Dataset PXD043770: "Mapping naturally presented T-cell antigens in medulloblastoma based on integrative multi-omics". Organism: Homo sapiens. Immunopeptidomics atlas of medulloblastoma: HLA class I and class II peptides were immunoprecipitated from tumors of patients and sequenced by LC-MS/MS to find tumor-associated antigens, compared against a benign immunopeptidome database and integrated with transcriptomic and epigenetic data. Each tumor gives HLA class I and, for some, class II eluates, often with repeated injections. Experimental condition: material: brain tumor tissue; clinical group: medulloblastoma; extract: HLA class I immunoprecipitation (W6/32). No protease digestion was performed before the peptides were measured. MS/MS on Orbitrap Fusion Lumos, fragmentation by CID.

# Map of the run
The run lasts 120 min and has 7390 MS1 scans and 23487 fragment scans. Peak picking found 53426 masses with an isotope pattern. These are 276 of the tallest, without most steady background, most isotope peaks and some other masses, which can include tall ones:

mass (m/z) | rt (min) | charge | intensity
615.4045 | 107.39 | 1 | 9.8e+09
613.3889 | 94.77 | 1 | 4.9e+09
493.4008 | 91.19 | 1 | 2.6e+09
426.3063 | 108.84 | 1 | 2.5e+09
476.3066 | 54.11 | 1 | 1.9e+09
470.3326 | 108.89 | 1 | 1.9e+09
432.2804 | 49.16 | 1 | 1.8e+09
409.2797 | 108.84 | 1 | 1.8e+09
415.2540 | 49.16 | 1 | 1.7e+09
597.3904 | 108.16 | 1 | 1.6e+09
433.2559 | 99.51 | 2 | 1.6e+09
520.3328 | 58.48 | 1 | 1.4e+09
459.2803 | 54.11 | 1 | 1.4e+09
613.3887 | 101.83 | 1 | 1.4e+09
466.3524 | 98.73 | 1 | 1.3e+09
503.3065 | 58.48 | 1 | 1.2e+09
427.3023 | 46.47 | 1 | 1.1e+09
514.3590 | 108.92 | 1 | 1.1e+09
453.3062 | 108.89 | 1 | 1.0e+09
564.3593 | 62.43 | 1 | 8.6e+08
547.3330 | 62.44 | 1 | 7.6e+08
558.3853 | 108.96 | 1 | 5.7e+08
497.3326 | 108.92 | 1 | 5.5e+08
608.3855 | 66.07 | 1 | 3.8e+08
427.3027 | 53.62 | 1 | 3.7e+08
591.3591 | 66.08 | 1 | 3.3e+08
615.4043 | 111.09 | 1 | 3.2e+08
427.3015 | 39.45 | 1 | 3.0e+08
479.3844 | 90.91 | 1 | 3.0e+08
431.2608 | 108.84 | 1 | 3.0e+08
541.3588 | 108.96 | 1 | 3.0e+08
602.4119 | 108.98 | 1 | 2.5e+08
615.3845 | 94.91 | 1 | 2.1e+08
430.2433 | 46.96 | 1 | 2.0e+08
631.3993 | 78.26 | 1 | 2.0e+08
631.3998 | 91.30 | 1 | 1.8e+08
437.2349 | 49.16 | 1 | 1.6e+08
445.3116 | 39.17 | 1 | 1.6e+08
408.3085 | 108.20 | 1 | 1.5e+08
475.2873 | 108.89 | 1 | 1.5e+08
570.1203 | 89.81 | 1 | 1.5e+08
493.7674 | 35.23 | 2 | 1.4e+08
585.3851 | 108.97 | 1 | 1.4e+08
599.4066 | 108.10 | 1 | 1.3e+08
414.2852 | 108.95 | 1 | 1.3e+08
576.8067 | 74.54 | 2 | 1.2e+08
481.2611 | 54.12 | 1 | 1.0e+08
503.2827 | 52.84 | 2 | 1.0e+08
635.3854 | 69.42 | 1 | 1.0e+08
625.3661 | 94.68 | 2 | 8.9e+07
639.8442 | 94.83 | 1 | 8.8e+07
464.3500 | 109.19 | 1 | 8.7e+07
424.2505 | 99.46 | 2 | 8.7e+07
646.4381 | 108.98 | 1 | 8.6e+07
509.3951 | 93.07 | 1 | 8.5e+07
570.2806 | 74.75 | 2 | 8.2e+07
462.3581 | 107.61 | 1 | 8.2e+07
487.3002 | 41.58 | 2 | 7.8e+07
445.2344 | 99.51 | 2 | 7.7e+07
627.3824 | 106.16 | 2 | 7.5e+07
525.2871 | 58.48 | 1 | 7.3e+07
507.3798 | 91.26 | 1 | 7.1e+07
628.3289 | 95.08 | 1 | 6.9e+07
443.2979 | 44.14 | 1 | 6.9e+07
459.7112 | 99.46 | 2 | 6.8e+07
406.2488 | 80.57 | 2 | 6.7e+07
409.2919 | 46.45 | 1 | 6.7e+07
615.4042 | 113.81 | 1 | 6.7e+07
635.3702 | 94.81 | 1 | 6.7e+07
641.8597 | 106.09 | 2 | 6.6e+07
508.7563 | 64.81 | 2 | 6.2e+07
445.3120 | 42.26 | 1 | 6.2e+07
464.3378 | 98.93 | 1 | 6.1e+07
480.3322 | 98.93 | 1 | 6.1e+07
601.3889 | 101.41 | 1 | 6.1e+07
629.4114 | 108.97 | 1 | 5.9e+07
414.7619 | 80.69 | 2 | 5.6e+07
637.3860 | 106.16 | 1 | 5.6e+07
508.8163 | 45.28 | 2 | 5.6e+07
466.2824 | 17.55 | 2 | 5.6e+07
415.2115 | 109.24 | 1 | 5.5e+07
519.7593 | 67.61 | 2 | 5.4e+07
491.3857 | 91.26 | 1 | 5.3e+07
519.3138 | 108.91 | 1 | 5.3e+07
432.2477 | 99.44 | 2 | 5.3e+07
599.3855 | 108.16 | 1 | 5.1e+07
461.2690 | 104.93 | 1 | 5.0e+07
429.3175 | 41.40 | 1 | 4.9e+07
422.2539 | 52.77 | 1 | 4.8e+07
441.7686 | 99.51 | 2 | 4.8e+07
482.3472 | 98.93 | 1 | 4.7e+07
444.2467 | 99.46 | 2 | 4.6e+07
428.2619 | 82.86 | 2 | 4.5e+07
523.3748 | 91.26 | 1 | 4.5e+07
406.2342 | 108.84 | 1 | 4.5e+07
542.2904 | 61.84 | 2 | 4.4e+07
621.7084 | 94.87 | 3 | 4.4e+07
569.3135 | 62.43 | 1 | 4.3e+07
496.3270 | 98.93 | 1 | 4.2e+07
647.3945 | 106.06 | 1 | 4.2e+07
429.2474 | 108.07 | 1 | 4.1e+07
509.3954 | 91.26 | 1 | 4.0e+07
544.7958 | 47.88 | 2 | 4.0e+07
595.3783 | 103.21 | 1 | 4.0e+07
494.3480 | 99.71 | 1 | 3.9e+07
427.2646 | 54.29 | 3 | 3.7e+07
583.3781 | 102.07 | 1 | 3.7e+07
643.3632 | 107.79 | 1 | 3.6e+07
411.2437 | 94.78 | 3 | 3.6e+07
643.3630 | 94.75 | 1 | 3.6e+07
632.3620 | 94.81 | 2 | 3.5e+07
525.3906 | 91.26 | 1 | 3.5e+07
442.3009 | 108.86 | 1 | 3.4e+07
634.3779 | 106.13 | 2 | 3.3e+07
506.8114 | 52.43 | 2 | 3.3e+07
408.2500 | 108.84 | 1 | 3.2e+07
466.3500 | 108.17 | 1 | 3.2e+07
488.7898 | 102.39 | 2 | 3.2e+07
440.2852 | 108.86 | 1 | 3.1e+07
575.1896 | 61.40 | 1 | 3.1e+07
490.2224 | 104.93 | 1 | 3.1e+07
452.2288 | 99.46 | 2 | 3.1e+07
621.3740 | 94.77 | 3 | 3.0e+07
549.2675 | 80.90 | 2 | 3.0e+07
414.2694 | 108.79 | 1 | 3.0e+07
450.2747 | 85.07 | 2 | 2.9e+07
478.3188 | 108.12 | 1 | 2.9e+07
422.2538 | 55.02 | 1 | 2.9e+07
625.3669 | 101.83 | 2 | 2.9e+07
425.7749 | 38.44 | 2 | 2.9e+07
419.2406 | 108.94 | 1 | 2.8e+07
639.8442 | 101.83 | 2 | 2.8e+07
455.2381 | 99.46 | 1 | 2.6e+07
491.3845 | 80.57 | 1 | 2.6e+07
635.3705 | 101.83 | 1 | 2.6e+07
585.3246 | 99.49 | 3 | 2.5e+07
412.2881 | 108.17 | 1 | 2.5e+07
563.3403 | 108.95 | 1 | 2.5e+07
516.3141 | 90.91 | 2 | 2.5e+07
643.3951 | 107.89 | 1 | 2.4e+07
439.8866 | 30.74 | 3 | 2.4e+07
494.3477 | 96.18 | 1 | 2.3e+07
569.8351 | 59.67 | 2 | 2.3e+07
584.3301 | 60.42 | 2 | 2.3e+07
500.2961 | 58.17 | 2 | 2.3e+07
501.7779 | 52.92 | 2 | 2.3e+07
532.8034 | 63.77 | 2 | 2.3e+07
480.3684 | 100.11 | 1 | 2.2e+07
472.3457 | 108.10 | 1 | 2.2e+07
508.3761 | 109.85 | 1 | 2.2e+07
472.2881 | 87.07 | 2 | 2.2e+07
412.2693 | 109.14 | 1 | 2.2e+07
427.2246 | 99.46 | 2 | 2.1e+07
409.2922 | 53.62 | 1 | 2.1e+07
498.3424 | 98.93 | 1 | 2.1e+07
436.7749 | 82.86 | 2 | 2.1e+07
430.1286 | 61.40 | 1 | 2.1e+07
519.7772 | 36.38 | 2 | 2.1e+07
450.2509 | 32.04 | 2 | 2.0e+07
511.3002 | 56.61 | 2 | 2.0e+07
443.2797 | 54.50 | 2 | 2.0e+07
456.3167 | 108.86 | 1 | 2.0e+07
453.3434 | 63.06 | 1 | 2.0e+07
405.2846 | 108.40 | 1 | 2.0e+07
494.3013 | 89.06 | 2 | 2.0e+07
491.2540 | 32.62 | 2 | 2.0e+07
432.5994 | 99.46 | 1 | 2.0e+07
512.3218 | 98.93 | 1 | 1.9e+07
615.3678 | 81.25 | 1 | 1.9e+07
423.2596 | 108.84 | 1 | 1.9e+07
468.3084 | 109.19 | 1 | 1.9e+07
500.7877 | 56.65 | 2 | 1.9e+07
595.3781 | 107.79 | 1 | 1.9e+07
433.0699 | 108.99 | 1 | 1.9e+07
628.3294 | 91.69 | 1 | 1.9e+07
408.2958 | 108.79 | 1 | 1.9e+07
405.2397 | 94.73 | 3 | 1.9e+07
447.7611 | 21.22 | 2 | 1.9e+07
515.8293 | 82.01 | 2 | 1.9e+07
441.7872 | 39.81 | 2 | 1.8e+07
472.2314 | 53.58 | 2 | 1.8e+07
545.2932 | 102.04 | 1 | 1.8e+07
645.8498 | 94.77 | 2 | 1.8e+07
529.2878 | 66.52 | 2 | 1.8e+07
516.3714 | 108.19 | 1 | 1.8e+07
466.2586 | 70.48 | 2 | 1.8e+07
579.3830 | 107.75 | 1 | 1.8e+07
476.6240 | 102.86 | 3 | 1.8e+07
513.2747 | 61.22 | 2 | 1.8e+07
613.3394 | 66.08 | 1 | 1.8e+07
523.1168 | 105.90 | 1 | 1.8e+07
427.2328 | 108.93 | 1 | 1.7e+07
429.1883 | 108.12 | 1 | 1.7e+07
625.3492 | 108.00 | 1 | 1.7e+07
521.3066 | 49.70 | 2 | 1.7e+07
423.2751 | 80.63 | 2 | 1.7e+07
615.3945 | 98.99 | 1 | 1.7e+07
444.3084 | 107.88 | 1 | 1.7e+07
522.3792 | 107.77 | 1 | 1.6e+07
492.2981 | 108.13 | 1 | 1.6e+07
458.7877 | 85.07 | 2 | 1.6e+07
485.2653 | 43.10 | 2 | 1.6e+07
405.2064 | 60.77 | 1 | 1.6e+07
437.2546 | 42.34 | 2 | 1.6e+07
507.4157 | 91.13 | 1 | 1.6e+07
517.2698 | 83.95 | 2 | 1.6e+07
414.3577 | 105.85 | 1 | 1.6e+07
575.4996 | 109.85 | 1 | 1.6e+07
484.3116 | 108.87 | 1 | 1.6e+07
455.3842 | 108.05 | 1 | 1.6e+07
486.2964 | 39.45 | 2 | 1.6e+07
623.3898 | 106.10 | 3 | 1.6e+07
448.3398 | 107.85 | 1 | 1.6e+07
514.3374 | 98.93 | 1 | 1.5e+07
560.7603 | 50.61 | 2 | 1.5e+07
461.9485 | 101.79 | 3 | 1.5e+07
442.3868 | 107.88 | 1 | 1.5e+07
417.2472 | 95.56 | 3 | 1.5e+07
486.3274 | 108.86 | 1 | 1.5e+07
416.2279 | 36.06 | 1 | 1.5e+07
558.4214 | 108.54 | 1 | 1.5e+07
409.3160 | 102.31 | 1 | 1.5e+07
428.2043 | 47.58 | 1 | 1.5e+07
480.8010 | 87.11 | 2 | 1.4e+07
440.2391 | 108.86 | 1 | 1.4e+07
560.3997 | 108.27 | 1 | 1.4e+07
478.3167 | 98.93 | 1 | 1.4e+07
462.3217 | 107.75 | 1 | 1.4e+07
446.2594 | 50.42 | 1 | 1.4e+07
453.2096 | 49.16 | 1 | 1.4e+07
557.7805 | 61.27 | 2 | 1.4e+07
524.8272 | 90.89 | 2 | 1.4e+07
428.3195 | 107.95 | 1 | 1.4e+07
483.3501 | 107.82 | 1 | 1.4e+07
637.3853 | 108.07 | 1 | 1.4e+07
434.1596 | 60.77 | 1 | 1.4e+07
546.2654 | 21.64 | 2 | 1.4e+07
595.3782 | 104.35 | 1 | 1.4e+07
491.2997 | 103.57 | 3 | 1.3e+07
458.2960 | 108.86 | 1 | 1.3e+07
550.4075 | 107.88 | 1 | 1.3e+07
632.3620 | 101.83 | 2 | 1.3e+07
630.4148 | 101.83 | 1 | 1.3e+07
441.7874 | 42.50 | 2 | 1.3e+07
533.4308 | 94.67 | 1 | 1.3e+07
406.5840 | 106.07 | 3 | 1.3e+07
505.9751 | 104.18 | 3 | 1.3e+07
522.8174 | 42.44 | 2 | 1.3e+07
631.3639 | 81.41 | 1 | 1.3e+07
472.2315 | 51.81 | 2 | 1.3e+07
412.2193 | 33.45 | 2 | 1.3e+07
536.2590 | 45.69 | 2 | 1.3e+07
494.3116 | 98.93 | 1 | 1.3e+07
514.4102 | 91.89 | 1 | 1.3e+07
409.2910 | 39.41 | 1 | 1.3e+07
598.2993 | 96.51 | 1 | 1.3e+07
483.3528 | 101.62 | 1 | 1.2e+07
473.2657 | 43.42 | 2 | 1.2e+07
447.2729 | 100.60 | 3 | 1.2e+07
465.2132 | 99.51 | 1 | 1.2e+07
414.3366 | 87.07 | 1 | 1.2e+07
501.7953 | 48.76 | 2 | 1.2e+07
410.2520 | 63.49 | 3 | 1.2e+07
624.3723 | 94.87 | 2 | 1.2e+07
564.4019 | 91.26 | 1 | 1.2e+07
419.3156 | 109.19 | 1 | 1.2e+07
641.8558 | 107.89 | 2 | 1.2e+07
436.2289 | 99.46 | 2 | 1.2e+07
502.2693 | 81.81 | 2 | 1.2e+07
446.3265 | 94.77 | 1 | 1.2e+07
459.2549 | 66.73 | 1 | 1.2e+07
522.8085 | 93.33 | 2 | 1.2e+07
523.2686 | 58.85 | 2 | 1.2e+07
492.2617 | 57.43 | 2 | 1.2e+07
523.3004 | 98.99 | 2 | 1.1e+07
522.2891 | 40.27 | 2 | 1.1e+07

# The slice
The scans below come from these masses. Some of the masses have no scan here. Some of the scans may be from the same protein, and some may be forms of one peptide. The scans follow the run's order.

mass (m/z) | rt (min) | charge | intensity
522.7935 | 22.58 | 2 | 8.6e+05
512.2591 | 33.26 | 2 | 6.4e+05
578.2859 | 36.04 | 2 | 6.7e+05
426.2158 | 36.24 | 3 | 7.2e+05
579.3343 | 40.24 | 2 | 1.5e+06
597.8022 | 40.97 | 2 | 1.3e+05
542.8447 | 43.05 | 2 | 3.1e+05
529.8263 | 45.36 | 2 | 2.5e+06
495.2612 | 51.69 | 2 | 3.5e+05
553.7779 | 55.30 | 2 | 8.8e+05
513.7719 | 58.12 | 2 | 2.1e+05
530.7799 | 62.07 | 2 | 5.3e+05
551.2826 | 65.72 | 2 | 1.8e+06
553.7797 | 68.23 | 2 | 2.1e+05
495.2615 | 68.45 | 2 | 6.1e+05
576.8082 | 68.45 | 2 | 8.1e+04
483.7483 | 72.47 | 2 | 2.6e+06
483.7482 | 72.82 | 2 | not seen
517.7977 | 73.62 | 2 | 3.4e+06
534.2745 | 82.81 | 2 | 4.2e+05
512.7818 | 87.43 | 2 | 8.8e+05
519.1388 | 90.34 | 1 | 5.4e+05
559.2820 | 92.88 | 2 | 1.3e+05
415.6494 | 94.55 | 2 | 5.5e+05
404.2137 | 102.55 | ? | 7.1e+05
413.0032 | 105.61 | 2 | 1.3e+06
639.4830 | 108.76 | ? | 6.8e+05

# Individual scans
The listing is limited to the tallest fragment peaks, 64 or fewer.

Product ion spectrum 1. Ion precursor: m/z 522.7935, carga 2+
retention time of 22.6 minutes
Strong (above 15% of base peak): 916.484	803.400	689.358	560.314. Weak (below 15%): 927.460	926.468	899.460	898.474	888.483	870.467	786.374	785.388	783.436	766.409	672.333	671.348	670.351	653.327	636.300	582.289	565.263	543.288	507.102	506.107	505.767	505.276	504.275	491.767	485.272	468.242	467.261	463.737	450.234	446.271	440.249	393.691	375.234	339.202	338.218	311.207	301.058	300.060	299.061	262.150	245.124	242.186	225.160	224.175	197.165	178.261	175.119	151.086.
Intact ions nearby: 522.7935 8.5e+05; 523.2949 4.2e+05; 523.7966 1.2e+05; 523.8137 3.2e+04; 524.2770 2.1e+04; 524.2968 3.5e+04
Best candidate: KLNENAISR
Probability correct: 99%
Annotated peaks: y1+ = 175.119; b2-H2O+ = 224.175; b2-NH3+ = 225.160; b2+ = 242.186; y2-NH3+ = 245.124; y2+ = 262.150; b3-H2O+ = 338.218; b3-NH3+ = 339.202; y3+ = 375.234; y7-NH3++ = 393.691; y4+ = 446.271; y8-NH3++ = 450.234; b4-H2O+ = 467.261; b4-NH3+ = 468.242; b4+ = 485.272; y5-NH3+ = 543.288; y5+ = 560.314; b5-NH3+ = 582.289; b6-NH3+ = 653.327; b6+ = 670.351; y6-H2O+ = 671.348; y6-NH3+ = 672.333; y6+ = 689.358; b7-NH3+ = 766.409; b7+ = 783.436; y7-H2O+ = 785.388; y7-NH3+ = 786.374; y7+ = 803.400; b8+ = 870.467; y8-H2O+ = 898.474; y8-NH3+ = 899.460; y8+ = 916.484

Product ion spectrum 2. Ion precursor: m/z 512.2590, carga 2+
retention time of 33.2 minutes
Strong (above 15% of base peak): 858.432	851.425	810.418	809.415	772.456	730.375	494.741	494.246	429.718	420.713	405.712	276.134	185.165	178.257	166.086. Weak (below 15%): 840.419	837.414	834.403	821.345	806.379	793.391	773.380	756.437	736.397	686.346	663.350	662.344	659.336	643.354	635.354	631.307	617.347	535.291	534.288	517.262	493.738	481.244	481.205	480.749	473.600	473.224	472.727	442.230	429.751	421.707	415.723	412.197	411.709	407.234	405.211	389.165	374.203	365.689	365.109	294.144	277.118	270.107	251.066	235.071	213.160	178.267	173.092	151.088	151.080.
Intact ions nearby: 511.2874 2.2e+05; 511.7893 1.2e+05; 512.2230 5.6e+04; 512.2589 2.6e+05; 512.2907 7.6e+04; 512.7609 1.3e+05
Best candidate: ATDTKNVQF
Probability correct: 99%
Annotated peaks: y1+ = 166.086; b2+ = 173.092; b3-H2O+ = 270.107; y2-H2O+ = 276.134; y2-NH3+ = 277.118; y2+ = 294.144; b7++ = 365.689; b4+ = 389.165; b8-H2O++ = 420.713; b8++ = 429.718; b5+ = 517.262; b6+ = 631.307; y5+ = 635.354; b7+ = 730.375; y6+ = 736.397; y7-NH3+ = 834.403; b8-H2O+ = 840.419; y7+ = 851.425; b8+ = 858.432

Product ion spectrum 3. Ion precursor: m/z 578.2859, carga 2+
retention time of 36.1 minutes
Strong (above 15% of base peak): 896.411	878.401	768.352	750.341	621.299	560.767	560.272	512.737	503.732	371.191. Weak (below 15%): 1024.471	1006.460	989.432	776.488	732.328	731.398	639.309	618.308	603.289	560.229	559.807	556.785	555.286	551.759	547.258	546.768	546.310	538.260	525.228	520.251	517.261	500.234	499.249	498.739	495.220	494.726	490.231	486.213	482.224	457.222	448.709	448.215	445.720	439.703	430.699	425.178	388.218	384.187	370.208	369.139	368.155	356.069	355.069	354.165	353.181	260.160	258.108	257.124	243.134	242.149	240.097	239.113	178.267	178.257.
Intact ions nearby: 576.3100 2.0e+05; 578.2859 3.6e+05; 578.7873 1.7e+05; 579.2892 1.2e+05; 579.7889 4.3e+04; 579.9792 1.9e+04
Best candidate: EASHITEQQL
Probability correct: 99%
Annotated peaks: internal EQ-H2O = 240.097; y2-H2O+ = 242.149; y2-NH3+ = 243.134; internal QQ = 257.124; internal EQ = 258.108; y2+ = 260.160; y3-H2O+ = 370.208; y3-NH3+ = 371.191; y3+ = 388.218; b4+ = 425.178; b8-H2O++ = 439.703; b8++ = 448.709; y4-H2O+ = 499.249; y4-NH3+ = 500.234; b9-H2O++ = 503.732; b9++ = 512.737; y4+ = 517.261; b5-H2O+ = 520.251; b5+ = 538.260; y5+ = 618.308; b6-H2O+ = 621.299; b6+ = 639.309; y6+ = 731.398; b7-H2O+ = 750.341; b7+ = 768.352; b8-H2O+ = 878.401; b8+ = 896.411; b9-H2O+ = 1006.460; b9+ = 1024.471

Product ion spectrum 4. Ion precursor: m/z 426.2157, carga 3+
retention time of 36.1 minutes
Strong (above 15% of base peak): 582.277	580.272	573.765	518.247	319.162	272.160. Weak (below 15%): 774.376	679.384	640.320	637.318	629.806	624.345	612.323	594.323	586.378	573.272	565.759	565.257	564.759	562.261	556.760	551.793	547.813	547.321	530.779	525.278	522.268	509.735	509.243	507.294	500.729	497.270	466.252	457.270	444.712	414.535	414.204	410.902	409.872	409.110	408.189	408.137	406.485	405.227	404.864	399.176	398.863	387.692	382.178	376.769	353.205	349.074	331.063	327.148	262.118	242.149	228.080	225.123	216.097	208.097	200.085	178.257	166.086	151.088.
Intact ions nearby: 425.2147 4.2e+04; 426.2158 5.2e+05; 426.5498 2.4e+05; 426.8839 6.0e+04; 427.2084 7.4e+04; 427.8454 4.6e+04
Best candidate: IQFNHPYTEK
Probability correct: 99%
Annotated peaks: b2-NH3+ = 225.123; b2+ = 242.149; internal FN = 262.118; y5++ = 319.162; y6++ = 387.692; internal FNH = 399.176; y7++ = 444.712; y8-H2O++ = 509.243; y8-NH3++ = 509.735; y8++ = 518.247; b9-H2O++ = 556.760; y9-H2O++ = 573.272; y9-NH3++ = 573.765; y9++ = 582.277; a5+ = 612.323; y5+ = 637.318; b5+ = 640.320; y6+ = 774.376

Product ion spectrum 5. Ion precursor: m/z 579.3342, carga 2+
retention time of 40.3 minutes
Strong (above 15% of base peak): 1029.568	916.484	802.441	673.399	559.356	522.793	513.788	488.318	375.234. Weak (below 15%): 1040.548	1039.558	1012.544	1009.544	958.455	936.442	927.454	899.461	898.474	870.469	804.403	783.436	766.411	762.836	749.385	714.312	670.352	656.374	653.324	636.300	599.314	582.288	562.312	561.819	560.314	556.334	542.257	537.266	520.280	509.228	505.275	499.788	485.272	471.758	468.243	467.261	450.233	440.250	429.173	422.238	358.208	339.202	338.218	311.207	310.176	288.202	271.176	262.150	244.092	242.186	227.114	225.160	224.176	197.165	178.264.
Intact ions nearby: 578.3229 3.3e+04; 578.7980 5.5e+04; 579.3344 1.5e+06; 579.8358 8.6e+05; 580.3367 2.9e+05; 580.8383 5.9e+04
Compared with scan 1, this peptide measures about 113.08 Da heavier. Shared peaks include scan 1's b2+, b4+, b6+, b7+ and b8+. Shifted by that mass: that scan's y1+ to 288.202 (y2+ here), y2+ to 375.234 (y3+ here), y3+ to 488.318 (y4+ here), y4+ to 559.356 (y5+ here), y5+ to 673.399 (y6+ here).
Best candidate: KLNENAISRL
Probability correct: 99%
Annotated peaks: b2-H2O+ = 224.176; b2-NH3+ = 225.160; b2+ = 242.186; internal NE = 244.092; y2-NH3+ = 271.176; y2+ = 288.202; b3-H2O+ = 338.218; b3-NH3+ = 339.202; y3-NH3+ = 358.208; y3+ = 375.234; internal NENA = 429.173; y8-NH3++ = 450.233; b4-H2O+ = 467.261; b4-NH3+ = 468.243; b4+ = 485.272; y4+ = 488.318; b9-NH3++ = 505.275; b9++ = 513.788; y5+ = 559.356; b5-NH3+ = 582.288; b5+ = 599.314; b6-NH3+ = 653.324; y6-NH3+ = 656.374; b6+ = 670.352; y6+ = 673.399; b7-NH3+ = 766.411; b7+ = 783.436; y7+ = 802.441; b8+ = 870.469; y8-H2O+ = 898.474; y8-NH3+ = 899.461; y8+ = 916.484; b9-NH3+ = 1009.544; y9-NH3+ = 1012.544; y9+ = 1029.568

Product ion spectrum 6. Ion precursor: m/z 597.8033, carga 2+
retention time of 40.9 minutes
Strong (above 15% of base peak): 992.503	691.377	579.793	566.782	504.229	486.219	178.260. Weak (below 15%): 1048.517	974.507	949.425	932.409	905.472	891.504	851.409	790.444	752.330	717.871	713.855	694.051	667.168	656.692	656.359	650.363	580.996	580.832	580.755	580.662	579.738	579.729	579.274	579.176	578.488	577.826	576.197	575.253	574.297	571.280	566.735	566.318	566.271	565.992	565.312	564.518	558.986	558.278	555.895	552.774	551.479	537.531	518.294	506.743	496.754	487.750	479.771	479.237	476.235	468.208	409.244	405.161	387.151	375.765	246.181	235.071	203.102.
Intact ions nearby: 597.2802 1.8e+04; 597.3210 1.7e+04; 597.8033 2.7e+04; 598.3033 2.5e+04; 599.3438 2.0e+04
Best candidate: TTSDVPANYKV
Probability correct: 99%
Annotated peaks: b2+ = 203.102; y2+ = 246.181; b4-H2O+ = 387.151; b4+ = 405.161; y3+ = 409.244; a5+ = 476.235; b5-H2O+ = 486.219; y9-H2O++ = 487.750; y9++ = 496.754; b5+ = 504.229; internal PANYK = 574.297; y6+ = 691.377; y7+ = 790.444; y8+ = 905.472; b9+ = 949.425; y9+ = 992.503

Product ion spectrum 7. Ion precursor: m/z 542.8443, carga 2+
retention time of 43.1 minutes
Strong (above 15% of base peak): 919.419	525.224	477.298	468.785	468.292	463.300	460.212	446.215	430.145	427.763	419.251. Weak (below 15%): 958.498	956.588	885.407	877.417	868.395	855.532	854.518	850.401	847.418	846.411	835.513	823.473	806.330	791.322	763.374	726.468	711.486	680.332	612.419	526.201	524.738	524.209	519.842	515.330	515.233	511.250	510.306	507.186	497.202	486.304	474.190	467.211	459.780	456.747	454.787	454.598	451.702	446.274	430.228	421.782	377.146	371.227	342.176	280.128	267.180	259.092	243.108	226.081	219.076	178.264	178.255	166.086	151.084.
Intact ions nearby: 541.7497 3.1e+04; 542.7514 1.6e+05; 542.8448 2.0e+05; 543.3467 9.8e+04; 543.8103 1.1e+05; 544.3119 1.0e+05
Best candidate: KTRLINQVL
Probability correct: 99%
Annotated peaks: internal NQV = 342.176; b7-NH3++ = 419.251; b7++ = 427.763; b8-H2O++ = 468.292; b8-NH3++ = 468.785; b8++ = 477.298; b5+ = 612.419; b6+ = 726.468; b7+ = 854.518; y7+ = 855.532; y8+ = 956.588

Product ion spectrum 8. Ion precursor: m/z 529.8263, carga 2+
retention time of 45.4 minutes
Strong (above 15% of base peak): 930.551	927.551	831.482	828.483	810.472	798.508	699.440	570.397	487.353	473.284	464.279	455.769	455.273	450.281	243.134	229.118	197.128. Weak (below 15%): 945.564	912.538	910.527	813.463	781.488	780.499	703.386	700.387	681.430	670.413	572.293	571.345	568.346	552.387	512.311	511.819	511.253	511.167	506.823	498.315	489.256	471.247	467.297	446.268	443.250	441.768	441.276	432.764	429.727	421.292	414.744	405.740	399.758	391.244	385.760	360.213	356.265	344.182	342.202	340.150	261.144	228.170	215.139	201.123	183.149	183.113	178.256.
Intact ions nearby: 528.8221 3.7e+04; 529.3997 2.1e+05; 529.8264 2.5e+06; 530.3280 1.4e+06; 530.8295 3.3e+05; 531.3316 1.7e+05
Best candidate: KVKTLEVEI
Probability correct: 99%
Annotated peaks: internal TL-H2O = 197.128; internal EV-CO = 201.123; internal TL = 215.139; b2+ = 228.170; internal EV = 229.118; y2-H2O+ = 243.134; y2+ = 261.144; y3-H2O+ = 342.202; internal TLE = 344.182; b3+ = 356.265; y3+ = 360.213; b7-NH3++ = 391.244; b7++ = 399.758; internal TLEV = 443.250; b8-H2O++ = 455.273; b8-NH3++ = 455.769; b8++ = 464.279; y4-H2O+ = 471.247; y4+ = 489.256; b5-H2O+ = 552.387; b5+ = 570.397; b6-H2O+ = 681.430; b6+ = 699.440; y6+ = 703.386; b7-H2O+ = 780.499; b7-NH3+ = 781.488; b7+ = 798.508; y7+ = 831.482; b8-NH3+ = 910.527; y8-H2O+ = 912.538; b8+ = 927.551; y8+ = 930.551

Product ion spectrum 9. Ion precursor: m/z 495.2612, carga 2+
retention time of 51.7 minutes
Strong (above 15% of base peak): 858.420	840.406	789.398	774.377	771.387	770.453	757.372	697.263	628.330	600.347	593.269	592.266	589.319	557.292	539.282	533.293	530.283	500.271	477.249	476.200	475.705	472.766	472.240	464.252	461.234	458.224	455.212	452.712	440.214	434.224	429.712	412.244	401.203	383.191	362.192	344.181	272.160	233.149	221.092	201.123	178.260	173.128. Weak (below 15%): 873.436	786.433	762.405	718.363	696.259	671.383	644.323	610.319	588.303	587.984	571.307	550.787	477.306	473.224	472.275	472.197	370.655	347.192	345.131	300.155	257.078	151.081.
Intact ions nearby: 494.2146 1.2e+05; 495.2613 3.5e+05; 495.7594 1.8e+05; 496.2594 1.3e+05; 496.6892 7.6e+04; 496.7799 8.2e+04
Best candidate: TVAEVQETL
Probability correct: 99%
Annotated peaks: a2+ = 173.128; b2+ = 201.123; y2+ = 233.149; b3+ = 272.160; internal VAE = 300.155; y3-H2O+ = 344.181; y3+ = 362.192; b4-H2O+ = 383.191; b4+ = 401.203; internal VQET = 458.224; y4-H2O+ = 472.240; a5+ = 472.275; y4-NH3+ = 473.224; b5+ = 500.271; y5-H2O+ = 571.307; y5+ = 589.319; b6-H2O+ = 610.319; b6+ = 628.330; y6+ = 718.363; b7+ = 757.372; y7-H2O+ = 771.387; y7+ = 789.398; b8-H2O+ = 840.406; b8+ = 858.420

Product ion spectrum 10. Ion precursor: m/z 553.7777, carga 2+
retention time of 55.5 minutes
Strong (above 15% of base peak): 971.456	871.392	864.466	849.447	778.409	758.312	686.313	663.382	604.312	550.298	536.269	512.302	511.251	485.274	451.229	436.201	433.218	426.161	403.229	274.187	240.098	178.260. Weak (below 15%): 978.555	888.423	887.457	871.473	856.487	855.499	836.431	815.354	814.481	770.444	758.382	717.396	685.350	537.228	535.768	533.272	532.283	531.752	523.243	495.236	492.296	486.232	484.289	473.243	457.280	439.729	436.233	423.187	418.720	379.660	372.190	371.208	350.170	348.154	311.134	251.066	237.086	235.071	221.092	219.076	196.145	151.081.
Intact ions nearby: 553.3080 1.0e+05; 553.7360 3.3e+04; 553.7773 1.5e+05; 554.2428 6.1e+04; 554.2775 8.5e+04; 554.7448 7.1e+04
Best candidate: EQADIFERV
Probability correct: 99%
Annotated peaks: b2-H2O+ = 240.098; y2+ = 274.187; b3-H2O+ = 311.134; y3+ = 403.229; b4-H2O+ = 426.161; internal FER = 433.218; b8-H2O++ = 486.232; b8++ = 495.236; y4-H2O+ = 532.283; y4-NH3+ = 533.272; y4+ = 550.298; y5+ = 663.382; b6-H2O+ = 686.313; y6+ = 778.409; b7-H2O+ = 815.354; y7+ = 849.447; b8-H2O+ = 971.456

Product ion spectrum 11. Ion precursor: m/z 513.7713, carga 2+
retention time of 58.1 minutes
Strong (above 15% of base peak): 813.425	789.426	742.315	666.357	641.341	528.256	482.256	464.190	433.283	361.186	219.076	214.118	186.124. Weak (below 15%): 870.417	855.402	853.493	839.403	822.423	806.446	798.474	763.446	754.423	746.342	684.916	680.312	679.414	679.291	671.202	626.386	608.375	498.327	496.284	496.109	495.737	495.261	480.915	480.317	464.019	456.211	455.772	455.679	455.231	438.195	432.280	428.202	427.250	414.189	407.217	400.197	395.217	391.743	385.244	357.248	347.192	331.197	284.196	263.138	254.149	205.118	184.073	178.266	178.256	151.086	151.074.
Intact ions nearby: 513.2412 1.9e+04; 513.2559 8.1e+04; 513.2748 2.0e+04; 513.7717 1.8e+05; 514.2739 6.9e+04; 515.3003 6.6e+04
Best candidate: NVFPNHISV
Probability correct: 95%
Annotated peaks: a2+ = 186.124; y2+ = 205.118; b2+ = 214.118; b3+ = 361.186; y7++ = 407.217; b8++ = 455.231; y6+ = 666.357; y7+ = 813.425; b7+ = 822.423

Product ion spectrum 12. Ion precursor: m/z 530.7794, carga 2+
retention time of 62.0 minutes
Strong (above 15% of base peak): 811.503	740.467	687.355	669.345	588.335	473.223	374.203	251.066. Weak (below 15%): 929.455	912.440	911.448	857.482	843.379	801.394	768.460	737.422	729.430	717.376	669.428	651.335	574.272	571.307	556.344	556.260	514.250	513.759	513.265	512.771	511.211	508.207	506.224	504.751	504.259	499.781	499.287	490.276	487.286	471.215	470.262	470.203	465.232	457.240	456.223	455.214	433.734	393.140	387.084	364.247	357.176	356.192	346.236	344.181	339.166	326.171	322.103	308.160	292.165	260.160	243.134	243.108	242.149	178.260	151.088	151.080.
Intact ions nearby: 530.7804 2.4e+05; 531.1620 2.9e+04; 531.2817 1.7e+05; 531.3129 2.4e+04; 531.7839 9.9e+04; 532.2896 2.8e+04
Best candidate: ETIETINQL
Probability correct: 99%
Annotated peaks: y2-H2O+ = 242.149; internal NQ = 243.108; y2-NH3+ = 243.134; y2+ = 260.160; b3-H2O+ = 326.171; b3+ = 344.181; y3-H2O+ = 356.192; y3-NH3+ = 357.176; y3+ = 374.203; b4-H2O+ = 455.214; internal TINQ = 457.240; y4-NH3+ = 470.262; b4+ = 473.223; y4+ = 487.286; b5-H2O+ = 556.260; y5-NH3+ = 571.307; b5+ = 574.272; y5+ = 588.335; b6-H2O+ = 669.345; b6+ = 687.355; y6+ = 717.376; b7+ = 801.394; b8-H2O+ = 911.448; b8+ = 929.455

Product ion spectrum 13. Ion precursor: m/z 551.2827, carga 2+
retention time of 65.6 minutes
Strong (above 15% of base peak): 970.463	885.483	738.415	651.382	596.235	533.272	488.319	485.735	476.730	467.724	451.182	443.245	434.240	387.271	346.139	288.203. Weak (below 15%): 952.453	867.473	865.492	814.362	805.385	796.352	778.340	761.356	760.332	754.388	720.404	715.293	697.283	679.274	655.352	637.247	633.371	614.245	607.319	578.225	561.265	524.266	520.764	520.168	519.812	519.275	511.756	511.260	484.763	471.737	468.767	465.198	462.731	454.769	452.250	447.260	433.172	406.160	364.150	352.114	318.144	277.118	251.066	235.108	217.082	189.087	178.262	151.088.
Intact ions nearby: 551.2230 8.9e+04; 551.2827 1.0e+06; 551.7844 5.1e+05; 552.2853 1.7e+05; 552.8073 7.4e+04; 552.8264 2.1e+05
Best candidate: DTFSYTVRI
Probability correct: 99%
Annotated peaks: a2+ = 189.087; b2+ = 217.082; internal FS = 235.108; y2+ = 288.203; b3-H2O+ = 346.139; b3+ = 364.150; y3+ = 387.271; b4-H2O+ = 433.172; y7-H2O++ = 434.240; y7++ = 443.245; b4+ = 451.182; b8-H2O++ = 476.730; y8-H2O++ = 484.763; b8++ = 485.735; y4+ = 488.319; b5-H2O+ = 596.235; b5+ = 614.245; y5-H2O+ = 633.371; y5+ = 651.382; b6-H2O+ = 697.283; b6+ = 715.293; y6-H2O+ = 720.404; y6+ = 738.415; b7-H2O+ = 796.352; b7+ = 814.362; y7-H2O+ = 867.473; y7+ = 885.483; b8-H2O+ = 952.453; b8+ = 970.463

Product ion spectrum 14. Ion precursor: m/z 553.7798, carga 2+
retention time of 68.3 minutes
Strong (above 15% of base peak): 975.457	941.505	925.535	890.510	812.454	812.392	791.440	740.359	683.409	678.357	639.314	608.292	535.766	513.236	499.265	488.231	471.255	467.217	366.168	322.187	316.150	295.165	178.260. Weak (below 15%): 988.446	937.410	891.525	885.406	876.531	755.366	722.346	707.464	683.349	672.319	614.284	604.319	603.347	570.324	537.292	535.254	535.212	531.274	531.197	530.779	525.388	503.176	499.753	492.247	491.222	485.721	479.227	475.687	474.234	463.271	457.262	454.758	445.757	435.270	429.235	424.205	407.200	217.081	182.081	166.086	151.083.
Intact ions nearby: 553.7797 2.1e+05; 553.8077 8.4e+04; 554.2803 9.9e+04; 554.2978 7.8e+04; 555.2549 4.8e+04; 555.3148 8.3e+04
Best candidate: HTIFPSEYL
Probability correct: 99%
Annotated peaks: y2+ = 295.165; y3+ = 424.205; b8-H2O++ = 479.227; b8++ = 488.231; b4+ = 499.265; y5+ = 608.292; b6+ = 683.349; y6+ = 755.366; b7+ = 812.392; b8+ = 975.457

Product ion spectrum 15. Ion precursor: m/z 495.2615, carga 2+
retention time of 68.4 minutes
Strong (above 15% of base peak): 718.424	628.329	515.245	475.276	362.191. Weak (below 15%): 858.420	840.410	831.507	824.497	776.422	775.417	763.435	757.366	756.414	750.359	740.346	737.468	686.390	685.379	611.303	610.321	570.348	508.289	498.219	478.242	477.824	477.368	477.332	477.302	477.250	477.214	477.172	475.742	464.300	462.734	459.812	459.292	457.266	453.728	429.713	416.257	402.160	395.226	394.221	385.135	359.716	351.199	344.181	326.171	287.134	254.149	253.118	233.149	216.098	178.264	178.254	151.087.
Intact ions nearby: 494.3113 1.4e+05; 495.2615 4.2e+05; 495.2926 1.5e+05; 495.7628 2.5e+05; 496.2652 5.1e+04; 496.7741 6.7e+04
Best candidate: TNADIIETL
Probability correct: 99%
Annotated peaks: b2+ = 216.098; y2+ = 233.149; b3+ = 287.134; y3-H2O+ = 344.181; y3+ = 362.191; b4-NH3+ = 385.135; b4+ = 402.160; y4-H2O+ = 457.266; y4+ = 475.276; b5-NH3+ = 498.219; b5+ = 515.245; y5-H2O+ = 570.348; b6-H2O+ = 610.321; b6-NH3+ = 611.303; b6+ = 628.329; y6-H2O+ = 685.379; b7-NH3+ = 740.346; y7-H2O+ = 756.414; b7+ = 757.366; b8-H2O+ = 840.410; b8+ = 858.420
Probable co-eluting peptide: ASLPLRVSF (2+), giving y2+ = 253.118; y4+ = 508.289; y6+ = 718.424; b7+ = 737.468; b8+ = 824.497; y7+ = 831.507

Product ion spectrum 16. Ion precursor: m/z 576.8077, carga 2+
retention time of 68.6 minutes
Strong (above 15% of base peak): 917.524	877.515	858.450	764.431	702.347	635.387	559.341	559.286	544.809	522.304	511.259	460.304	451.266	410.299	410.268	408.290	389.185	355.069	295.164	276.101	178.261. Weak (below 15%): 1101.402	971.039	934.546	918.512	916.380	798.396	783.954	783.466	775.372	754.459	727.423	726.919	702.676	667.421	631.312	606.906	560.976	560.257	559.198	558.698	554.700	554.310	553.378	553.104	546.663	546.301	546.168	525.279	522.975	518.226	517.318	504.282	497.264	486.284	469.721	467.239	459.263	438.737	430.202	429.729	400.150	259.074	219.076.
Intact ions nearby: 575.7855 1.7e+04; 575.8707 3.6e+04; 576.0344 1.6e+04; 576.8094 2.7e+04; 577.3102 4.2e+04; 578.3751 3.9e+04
Best candidate: M(+15.99)QIELARYI
Probability correct: 99%
Annotated peaks: b2-NH3+ = 259.074; b2+ = 276.101; y2+ = 295.164; b3+ = 389.185; b7++ = 429.729; y3+ = 451.266; b8++ = 511.259; b4+ = 518.226; y4+ = 522.304; parent-CH4SO++ = 544.809; b5+ = 631.312; y5+ = 635.387; b6+ = 702.347; y6+ = 764.431; b7+ = 858.450; y7+ = 877.515

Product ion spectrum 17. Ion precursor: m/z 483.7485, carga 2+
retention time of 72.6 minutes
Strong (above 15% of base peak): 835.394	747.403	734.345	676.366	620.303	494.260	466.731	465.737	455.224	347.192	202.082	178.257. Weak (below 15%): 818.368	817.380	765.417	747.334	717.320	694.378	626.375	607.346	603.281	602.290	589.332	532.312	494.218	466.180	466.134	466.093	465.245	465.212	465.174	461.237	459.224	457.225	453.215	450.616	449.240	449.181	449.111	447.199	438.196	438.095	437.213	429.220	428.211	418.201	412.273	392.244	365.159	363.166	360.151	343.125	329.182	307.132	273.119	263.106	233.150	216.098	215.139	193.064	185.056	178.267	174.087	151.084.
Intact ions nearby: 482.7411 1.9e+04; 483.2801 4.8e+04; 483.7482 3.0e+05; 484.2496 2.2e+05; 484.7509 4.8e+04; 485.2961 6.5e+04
Best candidate: NSASIFNTL
Probability correct: 99%
Annotated peaks: a2+ = 174.087; b2-NH3+ = 185.056; b2+ = 202.082; y2-H2O+ = 215.139; internal NT = 216.098; y2+ = 233.150; b3+ = 273.119; y3-H2O+ = 329.182; b4-NH3+ = 343.125; y3+ = 347.192; b4+ = 360.151; internal FNT = 363.166; b5-H2O+ = 455.224; y4+ = 494.260; y5-H2O+ = 589.332; b6-H2O+ = 602.290; b6-NH3+ = 603.281; y5+ = 607.346; b6+ = 620.303; y6-H2O+ = 676.366; y6+ = 694.378; b7-NH3+ = 717.320; b7+ = 734.345; y7-H2O+ = 747.403; y7+ = 765.417; b8-H2O+ = 817.380; b8-NH3+ = 818.368; b8+ = 835.394

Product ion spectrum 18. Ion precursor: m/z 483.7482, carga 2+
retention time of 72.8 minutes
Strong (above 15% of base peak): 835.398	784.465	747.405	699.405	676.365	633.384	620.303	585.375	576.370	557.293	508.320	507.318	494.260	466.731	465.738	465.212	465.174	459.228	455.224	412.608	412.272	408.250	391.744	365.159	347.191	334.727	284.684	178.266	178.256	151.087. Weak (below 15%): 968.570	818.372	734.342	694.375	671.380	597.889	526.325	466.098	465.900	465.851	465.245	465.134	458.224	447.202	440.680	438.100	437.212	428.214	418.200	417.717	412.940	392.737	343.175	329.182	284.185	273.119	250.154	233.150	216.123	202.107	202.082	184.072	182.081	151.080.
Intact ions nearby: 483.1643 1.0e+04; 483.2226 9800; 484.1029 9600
The same precursor as scan 17 and at about the same time. Recurring here: scan 17's b3+, b6+, b7+, b8+, y2+, y3+, y4+ and y6+.
Best candidate: NSASIFNTL
Probability correct: 99%
Annotated peaks: b2-H2O+ = 184.072; b2+ = 202.082; y2+ = 233.150; b3+ = 273.119; y3-H2O+ = 329.182; y3+ = 347.191; b5-H2O+ = 455.224; y4+ = 494.260; b6+ = 620.303; y6-H2O+ = 676.365; y6+ = 694.375; b7+ = 734.342; y7-H2O+ = 747.405; b8-NH3+ = 818.372; b8+ = 835.398

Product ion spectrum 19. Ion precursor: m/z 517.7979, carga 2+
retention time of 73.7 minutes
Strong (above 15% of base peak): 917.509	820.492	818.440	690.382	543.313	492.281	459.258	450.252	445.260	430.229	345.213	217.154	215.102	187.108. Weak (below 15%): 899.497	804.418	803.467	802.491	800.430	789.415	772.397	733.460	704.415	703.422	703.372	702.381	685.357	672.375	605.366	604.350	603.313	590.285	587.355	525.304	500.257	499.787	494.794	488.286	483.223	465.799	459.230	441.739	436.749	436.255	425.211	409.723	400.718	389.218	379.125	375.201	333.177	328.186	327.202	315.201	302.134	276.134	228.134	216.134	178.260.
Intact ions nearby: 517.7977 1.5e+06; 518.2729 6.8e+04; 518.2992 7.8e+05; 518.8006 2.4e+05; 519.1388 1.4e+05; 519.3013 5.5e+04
Best candidate: DVSKIFQVV
Probability correct: 99%
Annotated peaks: a2+ = 187.108; b2+ = 215.102; internal SK = 216.134; y2+ = 217.154; internal QV = 228.134; internal FQ = 276.134; b3+ = 302.134; internal VSK = 315.201; y3-H2O+ = 327.202; y3-NH3+ = 328.186; y3+ = 345.213; internal FQV = 375.201; internal IFQ = 389.218; b7-H2O++ = 400.718; b7++ = 409.723; b4+ = 430.229; b8-H2O++ = 450.252; b8++ = 459.258; internal IFQV = 488.286; y4+ = 492.281; b5-H2O+ = 525.304; b5+ = 543.313; y5+ = 605.366; b6-H2O+ = 672.375; b6+ = 690.382; y6+ = 733.460; b7-H2O+ = 800.430; y7-NH3+ = 803.467; b7+ = 818.440; y7+ = 820.492; b8-H2O+ = 899.497; b8+ = 917.509

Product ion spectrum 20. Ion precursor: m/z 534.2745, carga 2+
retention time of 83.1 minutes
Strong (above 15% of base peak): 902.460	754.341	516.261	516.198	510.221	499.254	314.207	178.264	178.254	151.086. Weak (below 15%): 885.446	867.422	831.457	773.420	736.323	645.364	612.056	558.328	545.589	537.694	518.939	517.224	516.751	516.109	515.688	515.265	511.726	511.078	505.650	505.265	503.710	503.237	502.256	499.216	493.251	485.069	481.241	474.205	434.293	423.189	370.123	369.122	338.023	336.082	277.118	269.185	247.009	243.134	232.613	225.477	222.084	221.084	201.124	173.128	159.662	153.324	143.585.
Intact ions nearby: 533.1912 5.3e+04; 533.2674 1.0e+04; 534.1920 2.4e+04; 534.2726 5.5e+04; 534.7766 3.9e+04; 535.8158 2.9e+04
Best candidate: TVLPFSQEF
Probability correct: 99%
Annotated peaks: a2+ = 173.128; b2+ = 201.124; y2-H2O+ = 277.118; b3+ = 314.207; y3+ = 423.189; y4+ = 510.221; b5+ = 558.328; b6+ = 645.364; y6-H2O+ = 736.323; y6+ = 754.341; b7+ = 773.420; y7+ = 867.422; b8+ = 902.460

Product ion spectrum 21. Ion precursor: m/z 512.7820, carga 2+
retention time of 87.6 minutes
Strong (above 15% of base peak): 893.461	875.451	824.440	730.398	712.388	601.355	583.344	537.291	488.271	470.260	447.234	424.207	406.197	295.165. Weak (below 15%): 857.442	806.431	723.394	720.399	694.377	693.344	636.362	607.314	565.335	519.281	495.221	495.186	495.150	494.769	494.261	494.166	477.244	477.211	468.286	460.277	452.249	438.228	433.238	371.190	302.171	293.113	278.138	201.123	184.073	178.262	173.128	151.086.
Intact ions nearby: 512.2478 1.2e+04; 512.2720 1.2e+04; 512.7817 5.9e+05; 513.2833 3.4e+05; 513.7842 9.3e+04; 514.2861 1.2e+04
Best candidate: TVTSVLEYL
Probability correct: 99%
Annotated peaks: a2+ = 173.128; b2+ = 201.123; internal EY = 293.113; y2+ = 295.165; b3+ = 302.171; b4-H2O+ = 371.190; y3-H2O+ = 406.197; y3+ = 424.207; a5+ = 460.277; b5-H2O+ = 470.260; b5+ = 488.271; y4-H2O+ = 519.281; y4+ = 537.291; b6-H2O+ = 583.344; b6+ = 601.355; y5+ = 636.362; b7-H2O+ = 712.388; y6+ = 723.394; b7+ = 730.398; y7-H2O+ = 806.431; y7+ = 824.440; b8-H2O+ = 875.451; b8+ = 893.461

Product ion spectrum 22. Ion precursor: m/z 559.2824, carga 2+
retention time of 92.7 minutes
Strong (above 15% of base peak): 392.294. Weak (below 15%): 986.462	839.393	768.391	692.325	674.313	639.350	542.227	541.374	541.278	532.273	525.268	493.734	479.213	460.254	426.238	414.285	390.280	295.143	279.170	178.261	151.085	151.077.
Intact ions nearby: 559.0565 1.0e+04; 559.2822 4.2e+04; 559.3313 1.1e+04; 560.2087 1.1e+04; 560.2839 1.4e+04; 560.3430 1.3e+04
Best candidate: SVYEGGVFFL
Probability correct: 99%
Annotated peaks: y2+ = 279.170; y3+ = 426.238; b4+ = 479.213; y6+ = 639.350; b7-H2O+ = 674.313; b7+ = 692.325; y7+ = 768.391; b8+ = 839.393; b9+ = 986.462

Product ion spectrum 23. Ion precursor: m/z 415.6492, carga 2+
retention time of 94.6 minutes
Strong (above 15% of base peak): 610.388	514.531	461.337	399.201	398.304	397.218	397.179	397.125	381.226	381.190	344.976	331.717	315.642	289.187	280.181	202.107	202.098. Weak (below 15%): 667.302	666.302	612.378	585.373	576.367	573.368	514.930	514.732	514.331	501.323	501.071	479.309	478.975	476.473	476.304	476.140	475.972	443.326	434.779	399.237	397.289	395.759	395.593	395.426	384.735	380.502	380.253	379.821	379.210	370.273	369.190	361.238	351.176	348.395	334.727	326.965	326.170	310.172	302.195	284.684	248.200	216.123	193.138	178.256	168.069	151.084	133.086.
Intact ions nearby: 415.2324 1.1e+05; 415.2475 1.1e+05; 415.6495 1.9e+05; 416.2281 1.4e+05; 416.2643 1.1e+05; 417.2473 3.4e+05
Best candidate: not identified

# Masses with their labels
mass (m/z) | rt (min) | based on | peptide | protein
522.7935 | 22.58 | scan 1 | KLNENAISR | TRIM16
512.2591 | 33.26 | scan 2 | ATDTKNVQF | GNAI3 (or a close relative)
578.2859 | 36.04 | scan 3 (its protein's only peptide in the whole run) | EASHITEQQL | CEP250 (rests on one peptide)
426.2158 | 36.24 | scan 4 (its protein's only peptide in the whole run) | IQFNHPYTEK | KLHDC2 (rests on one peptide)
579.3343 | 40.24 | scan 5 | KLNENAISRL | TRIM16
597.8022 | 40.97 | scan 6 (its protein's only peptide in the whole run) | TTSDVPANYKV | TBC1D22B (rests on one peptide)
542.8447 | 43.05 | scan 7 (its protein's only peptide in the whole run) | KTRLINQVL | SCOC (rests on one peptide)
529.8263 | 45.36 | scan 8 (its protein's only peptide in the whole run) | KVKTLEVEI | PLVAP (rests on one peptide)
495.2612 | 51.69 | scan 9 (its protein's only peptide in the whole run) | TVAEVQETL | GEMIN5 (rests on one peptide)
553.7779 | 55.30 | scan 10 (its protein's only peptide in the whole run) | EQADIFERV | TBC1D4 (rests on one peptide)
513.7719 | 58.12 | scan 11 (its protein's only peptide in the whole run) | NVFPNHISV | ANKRD10 (rests on one peptide)
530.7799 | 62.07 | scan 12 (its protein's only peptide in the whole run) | ETIETINQL | SMARCD1 (rests on one peptide)
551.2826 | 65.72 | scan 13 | DTFSYTVRI | IPO9
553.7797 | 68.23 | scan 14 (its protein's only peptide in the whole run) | HTIFPSEYL | NCKAP1L (rests on one peptide)
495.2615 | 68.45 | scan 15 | TNADIIETL | MEF2D
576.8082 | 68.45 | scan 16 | M(+15.99)QIELARYI | CYFIP1 (or a close relative)
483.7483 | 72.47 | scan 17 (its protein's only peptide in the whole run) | NSASIFNTL | SGSM3 (rests on one peptide)
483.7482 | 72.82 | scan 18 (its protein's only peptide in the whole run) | NSASIFNTL | SGSM3 (rests on one peptide)
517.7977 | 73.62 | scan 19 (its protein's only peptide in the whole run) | DVSKIFQVV | IFFO2 (rests on one peptide)
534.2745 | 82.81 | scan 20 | TVLPFSQEF | CYFIP1
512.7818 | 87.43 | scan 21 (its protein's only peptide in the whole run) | TVTSVLEYL | GEMIN2 (rests on one peptide)
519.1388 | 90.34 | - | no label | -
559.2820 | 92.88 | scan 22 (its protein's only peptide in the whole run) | SVYEGGVFFL | UBE2E3 (or a close relative) (rests on one peptide)
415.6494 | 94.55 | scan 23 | no label | -
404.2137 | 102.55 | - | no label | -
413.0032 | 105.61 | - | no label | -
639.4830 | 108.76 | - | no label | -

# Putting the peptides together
- Scans 1 and 5: 2 peptides of Tripartite motif-containing protein 16 (TRIM16, O95361). These scans cover residues 188-197 of its 564 residues.
- Scans 16 and 20: 2 peptides of Cytoplasmic FMR1-interacting protein 1 (CYFIP1, Q7L576). These scans cover residues 311-319 and 867-875 of its 1253 residues. 1 of the peptides could also come from a close relative.